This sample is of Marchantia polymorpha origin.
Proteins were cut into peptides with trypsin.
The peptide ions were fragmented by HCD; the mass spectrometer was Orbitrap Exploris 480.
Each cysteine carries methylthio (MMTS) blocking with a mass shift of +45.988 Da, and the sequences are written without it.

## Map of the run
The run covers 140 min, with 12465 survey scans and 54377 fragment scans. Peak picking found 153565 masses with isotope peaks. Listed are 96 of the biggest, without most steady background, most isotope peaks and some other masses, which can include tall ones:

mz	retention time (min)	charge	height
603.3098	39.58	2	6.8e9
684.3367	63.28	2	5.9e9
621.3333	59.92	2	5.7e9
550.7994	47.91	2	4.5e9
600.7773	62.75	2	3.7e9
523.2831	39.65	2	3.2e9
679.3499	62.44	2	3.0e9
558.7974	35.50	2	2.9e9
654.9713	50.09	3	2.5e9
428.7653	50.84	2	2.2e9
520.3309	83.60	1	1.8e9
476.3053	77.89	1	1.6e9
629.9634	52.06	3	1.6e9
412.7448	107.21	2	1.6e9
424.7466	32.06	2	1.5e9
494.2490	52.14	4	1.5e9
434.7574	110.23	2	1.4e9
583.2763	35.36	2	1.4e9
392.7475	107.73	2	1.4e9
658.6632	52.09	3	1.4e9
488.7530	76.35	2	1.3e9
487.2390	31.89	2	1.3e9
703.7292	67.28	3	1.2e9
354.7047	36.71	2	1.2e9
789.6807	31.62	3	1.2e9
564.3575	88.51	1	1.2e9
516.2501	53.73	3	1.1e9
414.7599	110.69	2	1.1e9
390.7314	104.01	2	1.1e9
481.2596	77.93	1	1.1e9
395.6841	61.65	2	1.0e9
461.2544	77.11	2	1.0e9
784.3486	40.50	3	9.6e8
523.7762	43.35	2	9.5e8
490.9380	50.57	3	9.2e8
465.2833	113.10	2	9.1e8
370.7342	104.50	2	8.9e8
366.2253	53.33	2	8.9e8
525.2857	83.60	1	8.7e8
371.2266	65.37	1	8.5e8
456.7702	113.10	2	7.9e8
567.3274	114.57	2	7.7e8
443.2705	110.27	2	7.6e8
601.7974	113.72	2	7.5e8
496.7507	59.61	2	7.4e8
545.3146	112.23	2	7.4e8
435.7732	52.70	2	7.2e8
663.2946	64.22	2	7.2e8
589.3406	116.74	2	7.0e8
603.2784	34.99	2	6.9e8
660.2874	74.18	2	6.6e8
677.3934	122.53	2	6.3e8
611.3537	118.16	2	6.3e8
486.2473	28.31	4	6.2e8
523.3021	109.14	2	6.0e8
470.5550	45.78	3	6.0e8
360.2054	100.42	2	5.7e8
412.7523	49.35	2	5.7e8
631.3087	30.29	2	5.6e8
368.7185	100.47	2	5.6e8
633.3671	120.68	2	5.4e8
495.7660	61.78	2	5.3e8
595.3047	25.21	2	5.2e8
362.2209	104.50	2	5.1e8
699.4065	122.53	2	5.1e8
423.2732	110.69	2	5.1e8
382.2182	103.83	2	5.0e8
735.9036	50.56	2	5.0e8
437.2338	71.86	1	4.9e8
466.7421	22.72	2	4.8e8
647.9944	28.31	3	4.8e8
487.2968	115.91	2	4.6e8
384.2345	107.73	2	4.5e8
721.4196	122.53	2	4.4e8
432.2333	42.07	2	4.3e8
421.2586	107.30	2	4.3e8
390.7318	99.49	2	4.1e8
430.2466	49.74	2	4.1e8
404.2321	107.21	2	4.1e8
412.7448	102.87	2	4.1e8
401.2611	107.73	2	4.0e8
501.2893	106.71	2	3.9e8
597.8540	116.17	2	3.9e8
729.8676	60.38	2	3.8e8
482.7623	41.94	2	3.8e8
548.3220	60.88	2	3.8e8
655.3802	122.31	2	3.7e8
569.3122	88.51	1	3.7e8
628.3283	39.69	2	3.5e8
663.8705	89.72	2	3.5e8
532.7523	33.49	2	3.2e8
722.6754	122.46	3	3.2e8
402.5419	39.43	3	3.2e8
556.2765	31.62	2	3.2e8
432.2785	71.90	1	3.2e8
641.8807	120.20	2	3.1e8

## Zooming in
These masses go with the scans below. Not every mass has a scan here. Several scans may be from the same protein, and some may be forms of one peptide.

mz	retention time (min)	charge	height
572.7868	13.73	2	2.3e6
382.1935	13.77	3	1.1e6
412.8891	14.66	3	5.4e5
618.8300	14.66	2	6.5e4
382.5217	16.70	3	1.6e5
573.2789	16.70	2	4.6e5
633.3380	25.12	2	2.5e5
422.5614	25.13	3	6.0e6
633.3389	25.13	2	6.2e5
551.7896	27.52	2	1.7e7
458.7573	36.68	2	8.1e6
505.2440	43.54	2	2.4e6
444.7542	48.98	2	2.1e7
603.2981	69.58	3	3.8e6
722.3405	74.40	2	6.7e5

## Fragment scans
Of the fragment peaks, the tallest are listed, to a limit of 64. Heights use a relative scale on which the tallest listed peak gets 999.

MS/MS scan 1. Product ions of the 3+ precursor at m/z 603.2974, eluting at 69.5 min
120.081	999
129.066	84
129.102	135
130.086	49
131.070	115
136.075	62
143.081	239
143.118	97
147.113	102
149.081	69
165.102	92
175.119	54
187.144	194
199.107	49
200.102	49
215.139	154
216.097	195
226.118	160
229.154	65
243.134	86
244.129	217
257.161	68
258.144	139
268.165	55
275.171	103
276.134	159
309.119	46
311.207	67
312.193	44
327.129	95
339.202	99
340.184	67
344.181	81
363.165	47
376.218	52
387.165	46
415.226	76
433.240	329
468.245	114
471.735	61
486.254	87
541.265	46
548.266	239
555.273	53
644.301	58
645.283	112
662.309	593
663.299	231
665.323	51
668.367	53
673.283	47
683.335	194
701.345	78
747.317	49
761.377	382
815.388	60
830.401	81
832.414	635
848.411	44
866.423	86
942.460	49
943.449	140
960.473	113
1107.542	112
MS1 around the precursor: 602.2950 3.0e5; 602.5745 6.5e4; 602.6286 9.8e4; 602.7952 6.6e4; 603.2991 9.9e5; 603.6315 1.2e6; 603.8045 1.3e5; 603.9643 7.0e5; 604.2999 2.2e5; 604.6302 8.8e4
Match: AATLESQFQAVNDGTQK (almost certain)
Labelled peaks: imm F at 120.081, y1-H2O at 129.102, y1-NH3 at 130.086, b2 at 143.081, y1 at 147.113, internal TL-CO at 187.144, internal QA at 200.102, internal TL at 215.139, internal SQ at 216.097, b3-H2O at 226.118, internal LE at 243.134, b3 at 244.129, y2-H2O at 257.161, y2-NH3 at 258.144, y2 at 275.171, internal QF at 276.134, b4-H2O at 339.202, internal TLE at 344.181, internal SQF at 363.165, y3 at 376.218, y4-H2O at 415.226, y4 at 433.240, b5-H2O at 468.245, y9-H2O 2+ at 471.735, b5 at 486.254, y5 at 548.266, b6-H2O at 555.273, y6-H2O at 644.301, y6-NH3 at 645.283, y6 at 662.309, b7-H2O at 683.335, b7 at 701.345, y7 at 761.377, y8-NH3 at 815.388, b8-H2O at 830.401, y8 at 832.414, b8 at 848.411, y9-H2O at 942.460, y9-NH3 at 943.449, y9 at 960.473, y10 at 1107.542

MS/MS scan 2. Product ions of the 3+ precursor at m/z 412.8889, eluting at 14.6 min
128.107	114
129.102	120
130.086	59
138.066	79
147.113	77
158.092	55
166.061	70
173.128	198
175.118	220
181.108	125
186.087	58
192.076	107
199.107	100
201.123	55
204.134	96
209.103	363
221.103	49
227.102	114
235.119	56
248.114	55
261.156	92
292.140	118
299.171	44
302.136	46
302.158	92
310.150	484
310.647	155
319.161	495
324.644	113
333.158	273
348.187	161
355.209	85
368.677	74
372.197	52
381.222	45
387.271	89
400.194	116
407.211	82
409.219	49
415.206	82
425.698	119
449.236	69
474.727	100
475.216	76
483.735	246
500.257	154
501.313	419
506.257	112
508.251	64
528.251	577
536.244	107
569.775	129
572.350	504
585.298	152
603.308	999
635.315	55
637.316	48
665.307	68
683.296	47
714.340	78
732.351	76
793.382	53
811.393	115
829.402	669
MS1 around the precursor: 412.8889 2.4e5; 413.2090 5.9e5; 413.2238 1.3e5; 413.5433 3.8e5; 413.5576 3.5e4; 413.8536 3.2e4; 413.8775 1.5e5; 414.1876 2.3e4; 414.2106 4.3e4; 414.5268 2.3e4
Match: NREQHANLVR (almost certain)
Labelled peaks: y1-NH3 at 158.092, y1 at 175.118, internal ANL at 299.171, b5-NH3 2+ at 324.644, b5 2+ at 333.158, y6 2+ at 355.209, b6 2+ at 368.677, a3 at 372.197, y3 at 387.271, b3 at 400.194, precursor-NH3 3+ at 407.211, b7 2+ at 425.698, a4 at 500.257, y4 at 501.313, b4 at 528.251, y5 at 572.350, a5 at 637.316, b5 at 665.307
Probably mixed in: VTAHPEPGTSGGK (3+), giving y1 at 147.113, b2 at 201.123, y2 at 204.134, y3 at 261.156, y4 at 348.187, b4 at 409.219, y5 at 449.236, y6 at 506.257, y7 at 603.308, b6 at 635.315, y8 at 732.351, y9 at 829.402

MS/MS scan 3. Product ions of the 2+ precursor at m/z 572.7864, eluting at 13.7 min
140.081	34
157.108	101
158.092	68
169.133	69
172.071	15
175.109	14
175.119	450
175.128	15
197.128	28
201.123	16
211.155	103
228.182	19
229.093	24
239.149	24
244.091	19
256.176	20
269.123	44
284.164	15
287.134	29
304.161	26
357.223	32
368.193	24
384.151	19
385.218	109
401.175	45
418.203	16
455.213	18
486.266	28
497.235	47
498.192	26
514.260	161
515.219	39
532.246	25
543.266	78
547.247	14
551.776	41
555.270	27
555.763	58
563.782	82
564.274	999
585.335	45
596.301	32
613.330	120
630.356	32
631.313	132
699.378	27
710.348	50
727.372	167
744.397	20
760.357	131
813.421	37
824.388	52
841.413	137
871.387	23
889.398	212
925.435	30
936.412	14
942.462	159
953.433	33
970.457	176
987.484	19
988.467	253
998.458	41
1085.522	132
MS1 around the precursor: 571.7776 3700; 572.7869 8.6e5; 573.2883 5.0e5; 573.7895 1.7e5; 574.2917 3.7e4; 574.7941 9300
Match: RVEEVNNER (almost certain)
Labelled peaks: y1-H2O at 157.108, y1-NH3 at 158.092, y1 at 175.119, a2 at 228.182, internal NN at 229.093, b2-NH3 at 239.149, internal NE at 244.091, b2 at 256.176, y2-NH3 at 287.134, y2 at 304.161, a3 at 357.223, b3-NH3 at 368.193, b3 at 385.218, y3-NH3 at 401.175, y3 at 418.203, a4 at 486.266, b4-NH3 at 497.235, b4 at 514.260, y4-NH3 at 515.219, y4 at 532.246, precursor-H2O 2+ at 563.782, precursor-NH3 2+ at 564.274, a5 at 585.335, b5-NH3 at 596.301, b5 at 613.330, y5 at 631.313, a6 at 699.378, b6-NH3 at 710.348, b6 at 727.372, y6 at 760.357, a7 at 813.421, b7-NH3 at 824.388, b7 at 841.413, y7-H2O at 871.387, y7 at 889.398, a8 at 942.462, b8-NH3 at 953.433, b8 at 970.457, y8 at 988.467

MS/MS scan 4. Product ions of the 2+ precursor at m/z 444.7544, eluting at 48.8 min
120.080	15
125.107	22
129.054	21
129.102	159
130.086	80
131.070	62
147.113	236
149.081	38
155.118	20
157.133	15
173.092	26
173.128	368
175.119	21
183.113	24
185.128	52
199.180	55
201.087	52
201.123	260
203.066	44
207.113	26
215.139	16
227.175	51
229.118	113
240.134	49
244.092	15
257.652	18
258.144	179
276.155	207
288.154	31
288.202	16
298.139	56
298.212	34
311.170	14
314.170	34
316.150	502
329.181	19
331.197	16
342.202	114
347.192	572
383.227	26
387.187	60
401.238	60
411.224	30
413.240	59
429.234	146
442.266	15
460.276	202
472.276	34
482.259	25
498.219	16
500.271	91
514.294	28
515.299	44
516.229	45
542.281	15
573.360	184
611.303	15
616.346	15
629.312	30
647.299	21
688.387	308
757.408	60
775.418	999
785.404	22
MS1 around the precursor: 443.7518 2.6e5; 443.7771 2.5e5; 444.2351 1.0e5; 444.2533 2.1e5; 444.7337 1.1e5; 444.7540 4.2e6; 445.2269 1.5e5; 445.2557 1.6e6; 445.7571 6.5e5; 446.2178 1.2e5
Match: ISDLIAEK (almost certain)
Labelled peaks: y1-H2O at 129.102, y1-NH3 at 130.086, y1 at 147.113, internal IA-CO at 157.133, internal AE-CO at 173.092, a2 at 173.128, b2-H2O at 183.113, internal IA at 185.128, internal LI-CO at 199.180, internal AE at 201.087, b2 at 201.123, internal SD at 203.066, internal LI at 227.175, internal DL at 229.118, y2-H2O at 258.144, y2 at 276.155, a3 at 288.154, b3-H2O at 298.139, internal LIA at 298.212, internal IAE at 314.170, b3 at 316.150, y3-H2O at 329.181, internal DLI at 342.202, y3 at 347.192, a4 at 401.238, b4-H2O at 411.224, internal DLIA at 413.240, b4 at 429.234, y4-H2O at 442.266, y4 at 460.276, y5 at 573.360, y6 at 688.387, y7-H2O at 757.408, y7 at 775.418

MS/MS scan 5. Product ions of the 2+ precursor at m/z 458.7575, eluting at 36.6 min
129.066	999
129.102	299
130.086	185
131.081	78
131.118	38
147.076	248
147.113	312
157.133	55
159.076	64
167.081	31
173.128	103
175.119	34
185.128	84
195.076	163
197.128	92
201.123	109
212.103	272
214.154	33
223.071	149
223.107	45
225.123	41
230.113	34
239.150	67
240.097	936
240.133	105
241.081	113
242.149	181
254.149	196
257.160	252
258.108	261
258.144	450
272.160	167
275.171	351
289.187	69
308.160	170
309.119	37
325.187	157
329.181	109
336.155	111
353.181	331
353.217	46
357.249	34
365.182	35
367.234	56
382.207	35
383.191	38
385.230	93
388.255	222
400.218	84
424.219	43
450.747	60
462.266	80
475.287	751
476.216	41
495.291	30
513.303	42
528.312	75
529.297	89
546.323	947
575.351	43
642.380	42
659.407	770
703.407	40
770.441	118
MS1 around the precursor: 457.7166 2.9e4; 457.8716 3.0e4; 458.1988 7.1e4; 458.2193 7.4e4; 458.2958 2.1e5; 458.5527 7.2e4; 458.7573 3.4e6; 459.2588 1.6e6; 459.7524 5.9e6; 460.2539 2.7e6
Match: EQLASLQK (almost certain)
Labelled peaks: y1-H2O at 129.102, y1-NH3 at 130.086, internal AS-CO at 131.081, y1 at 147.113, internal LA-CO at 157.133, internal AS at 159.076, internal SL-CO at 173.128, internal LA at 185.128, internal SL at 201.123, internal QL-CO at 214.154, a2 at 230.113, b2-H2O at 240.097, b2-NH3 at 241.081, internal QL at 242.149, internal LAS-H2O at 254.149, y2-H2O at 257.160, b2 at 258.108, y2-NH3 at 258.144, internal LAS at 272.160, y2 at 275.171, internal SLQ at 329.181, b3-H2O at 353.181, y7-H2O 2+ at 385.230, y3 at 388.255, internal QLAS at 400.218, b4-H2O at 424.219, y4 at 475.287, y5-H2O at 528.312, y5-NH3 at 529.297, y5 at 546.323, y6-NH3 at 642.380, y6 at 659.407, y7-NH3 at 770.441

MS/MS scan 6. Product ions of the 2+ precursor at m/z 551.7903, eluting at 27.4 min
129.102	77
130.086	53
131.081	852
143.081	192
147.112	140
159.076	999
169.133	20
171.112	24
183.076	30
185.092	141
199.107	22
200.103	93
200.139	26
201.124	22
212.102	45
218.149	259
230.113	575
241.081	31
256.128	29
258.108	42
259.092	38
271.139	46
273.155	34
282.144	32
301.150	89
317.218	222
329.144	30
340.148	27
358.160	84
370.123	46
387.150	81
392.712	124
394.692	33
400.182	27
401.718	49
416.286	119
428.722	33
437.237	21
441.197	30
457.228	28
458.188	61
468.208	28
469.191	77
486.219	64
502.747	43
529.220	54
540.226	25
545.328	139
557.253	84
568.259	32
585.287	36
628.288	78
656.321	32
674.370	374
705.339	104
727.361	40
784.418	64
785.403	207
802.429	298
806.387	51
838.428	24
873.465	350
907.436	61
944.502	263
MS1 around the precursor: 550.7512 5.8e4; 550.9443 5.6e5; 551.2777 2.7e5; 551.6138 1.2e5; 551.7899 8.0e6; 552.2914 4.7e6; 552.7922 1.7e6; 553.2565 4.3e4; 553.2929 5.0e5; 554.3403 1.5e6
Match: SAAAQEEVVAK (almost certain)
Labelled peaks: y1-H2O at 129.102, y1-NH3 at 130.086, a2 at 131.081, internal AA at 143.081, y1 at 147.112, b2 at 159.076, internal VA at 171.112, internal AQ at 200.103, y2-H2O at 200.139, y2-NH3 at 201.124, b3-H2O at 212.102, y2 at 218.149, b3 at 230.113, internal EE-H2O at 241.081, internal QE at 258.108, internal EE at 259.092, internal AAQ at 271.139, a4 at 273.155, b4 at 301.150, y3 at 317.218, internal AQE at 329.144, internal EEV-H2O at 340.148, internal EEV at 358.160, internal QEE at 387.150, y7-H2O 2+ at 392.712, internal AAQE at 400.182, y7 2+ at 401.718, y4 at 416.286, y8-NH3 2+ at 428.722, y8 2+ at 437.237, internal EEVV at 457.228, internal AQEE at 458.188, internal QEEV at 486.219, y5 at 545.328, y6 at 674.370, y7-H2O at 784.418, y7-NH3 at 785.403, y7 at 802.429, y8 at 873.465, y9 at 944.502

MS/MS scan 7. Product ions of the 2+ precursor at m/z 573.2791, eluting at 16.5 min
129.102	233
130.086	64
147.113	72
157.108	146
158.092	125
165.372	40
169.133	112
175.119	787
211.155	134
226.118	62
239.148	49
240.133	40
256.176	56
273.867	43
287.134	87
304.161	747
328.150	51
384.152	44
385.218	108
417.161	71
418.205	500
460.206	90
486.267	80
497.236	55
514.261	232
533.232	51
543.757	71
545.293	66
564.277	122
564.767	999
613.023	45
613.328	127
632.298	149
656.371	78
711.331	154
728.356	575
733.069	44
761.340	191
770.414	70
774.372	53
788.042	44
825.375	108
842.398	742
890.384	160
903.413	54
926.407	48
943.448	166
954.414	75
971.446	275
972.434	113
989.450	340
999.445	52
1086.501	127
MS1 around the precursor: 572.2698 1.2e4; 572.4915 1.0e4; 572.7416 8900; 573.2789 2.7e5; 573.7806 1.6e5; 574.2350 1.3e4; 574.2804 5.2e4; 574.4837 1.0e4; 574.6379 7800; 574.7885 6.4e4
Relative to scan 3, this peptide measures about 0.99 Da heavier. The peaks in common include scan 3's b2, b3, b4, b5, y1, y2 and y3. Moved by the same mass: scan 3's b6 to 728.356, b7 to 842.398, b8 to 971.446, y4 to 533.232, y5 to 632.298.
Match: RVEEVN[+0.9840]NER (highly likely)
Labelled peaks: y1-H2O at 157.108, y1-NH3 at 158.092, y1 at 175.119, b2-NH3 at 239.148, b2 at 256.176, y2-NH3 at 287.134, y2 at 304.161, b3 at 385.218, y3 at 418.205, a4 at 486.267, b4-NH3 at 497.236, b4 at 514.261, y4 at 533.232, precursor-H2O 2+ at 564.277, precursor-NH3 2+ at 564.767, b5 at 613.328, y5 at 632.298, b6-NH3 at 711.331, b6 at 728.356, y6 at 761.340, b7-NH3 at 825.375, b7 at 842.398, y7 at 890.384, a8 at 943.448, b8-NH3 at 954.414, b8 at 971.446, y8-NH3 at 972.434, y8 at 989.450

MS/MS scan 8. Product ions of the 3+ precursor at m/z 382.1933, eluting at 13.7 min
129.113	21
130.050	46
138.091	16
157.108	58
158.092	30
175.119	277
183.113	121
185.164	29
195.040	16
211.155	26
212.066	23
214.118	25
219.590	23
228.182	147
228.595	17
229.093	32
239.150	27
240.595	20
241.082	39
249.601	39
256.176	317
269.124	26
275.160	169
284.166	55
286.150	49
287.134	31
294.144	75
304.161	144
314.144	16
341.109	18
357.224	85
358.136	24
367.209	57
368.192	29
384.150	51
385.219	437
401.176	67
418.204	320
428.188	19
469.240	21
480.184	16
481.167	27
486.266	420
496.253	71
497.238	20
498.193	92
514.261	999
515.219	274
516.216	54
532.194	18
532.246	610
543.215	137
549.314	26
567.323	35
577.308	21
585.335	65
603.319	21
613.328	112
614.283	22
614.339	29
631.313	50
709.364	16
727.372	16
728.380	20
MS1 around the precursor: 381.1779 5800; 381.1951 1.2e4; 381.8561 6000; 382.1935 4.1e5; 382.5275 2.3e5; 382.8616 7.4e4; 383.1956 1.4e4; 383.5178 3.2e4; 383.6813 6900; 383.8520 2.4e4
Same neutral mass as scan 3, in a different charge state and at about the same time. The peaks in common include scan 3's b4, b5, b6, y1, y2, y3, y4 and y5.
Match: RVEEVNNER (almost certain)
Labelled peaks: a1 at 129.113, y1-H2O at 157.108, y1-NH3 at 158.092, y1 at 175.119, internal VN at 214.118, a2 at 228.182, internal NN at 229.093, b2-NH3 at 239.150, b2 at 256.176, y2-H2O at 286.150, y2-NH3 at 287.134, y2 at 304.161, a3 at 357.224, internal NNE at 358.136, b3-H2O at 367.209, b3-NH3 at 368.192, b3 at 385.219, y3-NH3 at 401.176, y3 at 418.204, a4 at 486.266, b4-H2O at 496.253, b4-NH3 at 497.238, b4 at 514.261, y4-NH3 at 515.219, y4 at 532.246, a5 at 585.335, b5 at 613.328, y5-NH3 at 614.283, y5 at 631.313, b6-H2O at 709.364, b6 at 727.372

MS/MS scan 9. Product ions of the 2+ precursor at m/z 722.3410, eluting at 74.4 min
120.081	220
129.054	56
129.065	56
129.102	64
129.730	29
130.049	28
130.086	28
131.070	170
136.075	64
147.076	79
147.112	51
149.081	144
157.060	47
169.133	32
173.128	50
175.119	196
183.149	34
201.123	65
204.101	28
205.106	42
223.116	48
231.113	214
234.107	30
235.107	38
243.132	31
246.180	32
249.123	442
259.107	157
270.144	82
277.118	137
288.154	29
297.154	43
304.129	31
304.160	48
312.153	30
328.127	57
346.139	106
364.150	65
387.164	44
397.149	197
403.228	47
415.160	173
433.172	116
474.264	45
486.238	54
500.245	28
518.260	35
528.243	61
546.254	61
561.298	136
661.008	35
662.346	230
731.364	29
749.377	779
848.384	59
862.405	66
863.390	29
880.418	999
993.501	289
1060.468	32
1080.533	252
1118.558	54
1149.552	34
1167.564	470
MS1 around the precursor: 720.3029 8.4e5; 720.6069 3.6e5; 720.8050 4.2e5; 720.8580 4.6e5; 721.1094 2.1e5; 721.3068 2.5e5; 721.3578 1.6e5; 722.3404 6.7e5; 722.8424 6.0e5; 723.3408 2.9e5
Match: EFSSLMSTSAVER (almost certain)
Labelled peaks: imm F at 120.081, internal SL-CO at 173.128, y1 at 175.119, internal SL at 201.123, internal FS at 235.107, a2 at 249.123, b2-H2O at 259.107, internal SSL-H2O at 270.144, b2 at 277.118, internal SSL at 288.154, y2 at 304.160, b3-H2O at 346.139, b3 at 364.150, y3 at 403.228, b4-H2O at 433.172, y4 at 474.264, b5-H2O at 546.254, y5 at 561.298, y6 at 662.346, y7-H2O at 731.364, y7 at 749.377, y8-H2O at 862.405, y8-NH3 at 863.390, y8 at 880.418, y9 at 993.501, y10 at 1080.533, y11-H2O at 1149.552, y11 at 1167.564

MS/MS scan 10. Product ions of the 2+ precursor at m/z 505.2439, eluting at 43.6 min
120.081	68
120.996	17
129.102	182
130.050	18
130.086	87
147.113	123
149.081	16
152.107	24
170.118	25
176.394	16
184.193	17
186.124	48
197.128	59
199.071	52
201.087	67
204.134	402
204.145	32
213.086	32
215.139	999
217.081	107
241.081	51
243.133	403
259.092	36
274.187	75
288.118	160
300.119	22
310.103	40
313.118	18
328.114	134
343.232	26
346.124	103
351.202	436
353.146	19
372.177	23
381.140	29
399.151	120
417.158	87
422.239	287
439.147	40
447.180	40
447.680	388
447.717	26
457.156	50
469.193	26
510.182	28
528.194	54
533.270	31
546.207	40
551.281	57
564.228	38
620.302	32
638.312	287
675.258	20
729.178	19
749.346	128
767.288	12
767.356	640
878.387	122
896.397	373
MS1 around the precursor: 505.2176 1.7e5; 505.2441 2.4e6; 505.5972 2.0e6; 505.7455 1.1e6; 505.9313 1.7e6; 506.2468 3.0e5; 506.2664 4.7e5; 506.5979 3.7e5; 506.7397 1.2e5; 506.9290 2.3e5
Match: LEESEAFGK (almost certain)
Labelled peaks: imm F at 120.081, y1-H2O at 129.102, y1-NH3 at 130.086, y1 at 147.113, y2-H2O at 186.124, internal ES-H2O at 199.071, internal EA at 201.087, y2 at 204.134, a2 at 215.139, internal ES at 217.081, internal EE-H2O at 241.081, b2 at 243.133, internal EE at 259.092, internal SEA at 288.118, internal EES-H2O at 328.114, internal EES at 346.124, y3 at 351.202, b3 at 372.177, internal ESEA at 417.158, y4 at 422.239, y5-H2O at 533.270, y5 at 551.281, y6-H2O at 620.302, y6 at 638.312, y7-H2O at 749.346, y7 at 767.356, y8-H2O at 878.387, y8 at 896.397

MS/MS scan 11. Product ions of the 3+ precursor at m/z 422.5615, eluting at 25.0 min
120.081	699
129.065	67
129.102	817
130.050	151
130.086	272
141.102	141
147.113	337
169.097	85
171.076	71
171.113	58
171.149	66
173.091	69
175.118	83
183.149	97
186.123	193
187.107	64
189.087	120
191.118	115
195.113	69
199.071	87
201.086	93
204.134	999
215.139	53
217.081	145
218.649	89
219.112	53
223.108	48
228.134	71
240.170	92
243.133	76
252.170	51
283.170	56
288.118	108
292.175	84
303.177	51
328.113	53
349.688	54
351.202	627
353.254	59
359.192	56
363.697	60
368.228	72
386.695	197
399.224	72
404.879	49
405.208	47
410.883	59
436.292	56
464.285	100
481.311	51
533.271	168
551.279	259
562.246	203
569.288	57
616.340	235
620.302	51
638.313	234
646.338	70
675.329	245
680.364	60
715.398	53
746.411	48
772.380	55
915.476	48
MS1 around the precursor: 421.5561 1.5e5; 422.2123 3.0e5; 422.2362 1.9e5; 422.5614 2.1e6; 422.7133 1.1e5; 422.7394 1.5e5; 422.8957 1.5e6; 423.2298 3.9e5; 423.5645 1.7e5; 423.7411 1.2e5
Against scan 10, this peptide measures about 256.19 Da heavier. Shared peaks include scan 10's y1, y2, y3, y5 and y6.
Match: KKLEESEAFGK (almost certain)
Labelled peaks: imm F at 120.081, b2 2+ at 129.102, y1-NH3 at 130.086, y1 at 147.113, internal EA-CO at 173.091, y2-H2O at 186.123, y2-NH3 at 187.107, internal ES-CO at 189.087, internal AF-CO at 191.118, internal ES-H2O at 199.071, internal EA at 201.086, y2 at 204.134, internal LE-CO at 215.139, internal ES at 217.081, internal AF at 219.112, b2-NH3 at 240.170, internal LE at 243.133, internal SEA at 288.118, b6-NH3 2+ at 349.688, y3 at 351.202, b3-NH3 at 353.254, y4-NH3 at 405.208, b4-H2O at 481.311, y5-H2O at 533.271, y5 at 551.279, y10 2+ at 569.288, y6-H2O at 620.302, y6 at 638.313, b6 at 715.398, b8 at 915.476

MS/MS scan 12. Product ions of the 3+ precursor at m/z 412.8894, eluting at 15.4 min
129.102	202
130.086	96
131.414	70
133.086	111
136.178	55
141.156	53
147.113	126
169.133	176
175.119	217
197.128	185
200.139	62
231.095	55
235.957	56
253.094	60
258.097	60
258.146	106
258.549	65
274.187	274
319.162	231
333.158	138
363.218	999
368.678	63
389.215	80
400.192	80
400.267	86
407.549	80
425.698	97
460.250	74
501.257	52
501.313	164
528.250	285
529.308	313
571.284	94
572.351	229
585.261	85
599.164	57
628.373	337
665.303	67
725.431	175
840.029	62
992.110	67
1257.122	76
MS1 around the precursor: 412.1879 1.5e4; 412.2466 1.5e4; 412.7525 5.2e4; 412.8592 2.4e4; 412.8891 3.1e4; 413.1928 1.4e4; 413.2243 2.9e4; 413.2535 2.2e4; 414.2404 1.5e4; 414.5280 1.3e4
Same precursor as scan 2. Shared peaks include scan 2's b4, b5, b5 2+, b6 2+, b7 2+, y1, y4 and y5.
Match: NREQHANLVR (almost certain)
Labelled peaks: y1 at 175.119, y2 at 274.187, b5 2+ at 333.158, b6 2+ at 368.678, b3 at 400.192, b7 2+ at 425.698, y4 at 501.313, b4 at 528.250, y5 at 572.351, b5 at 665.303

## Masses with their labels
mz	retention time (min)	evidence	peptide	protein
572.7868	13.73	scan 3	RVEEVNNER	Uncharacterized protein (A0A176VM78)
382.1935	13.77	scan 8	RVEEVNNER	Uncharacterized protein (A0A176VM78)
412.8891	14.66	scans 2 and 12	NREQHANLVR	Uncharacterized protein (A0A176VM78)
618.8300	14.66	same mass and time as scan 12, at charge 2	NREQHANLVR	Uncharacterized protein (A0A176VM78)
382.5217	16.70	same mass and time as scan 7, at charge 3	RVEEVN[+0.9840]NER	Uncharacterized protein (A0A176VM78)
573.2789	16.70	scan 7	RVEEVN[+0.9840]NER	Uncharacterized protein (A0A176VM78)
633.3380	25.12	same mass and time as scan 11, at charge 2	KKLEESEAFGK	Uncharacterized protein (A0A176VM78)
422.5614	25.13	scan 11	KKLEESEAFGK	Uncharacterized protein (A0A176VM78)
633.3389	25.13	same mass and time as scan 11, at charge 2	KKLEESEAFGK	Uncharacterized protein (A0A176VM78)
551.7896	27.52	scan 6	SAAAQEEVVAK	Uncharacterized protein (A0A176VM78)
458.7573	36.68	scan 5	EQLASLQK	Uncharacterized protein (A0A176VM78)
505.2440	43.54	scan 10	LEESEAFGK	Uncharacterized protein (A0A176VM78)
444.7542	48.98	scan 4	ISDLIAEK	Uncharacterized protein (A0A176VM78)
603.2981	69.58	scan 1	AATLESQFQAVNDGTQK	Uncharacterized protein (A0A176VM78)
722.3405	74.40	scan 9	EFSSLMSTSAVER	Uncharacterized protein (A0A176VM78)

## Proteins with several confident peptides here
- Scans 1, 2, 3, 4, 5, 6, 7, 8, 9, 10, 11 and 12: 9 peptides of Uncharacterized protein (AXG93_3256s1110, A0A176VM78). These scans cover residues 979-989, 1002-1018, 1022-1034, 1041-1048, 1061-1069, 1122-1131 and 1148-1166 of its 1312 residues.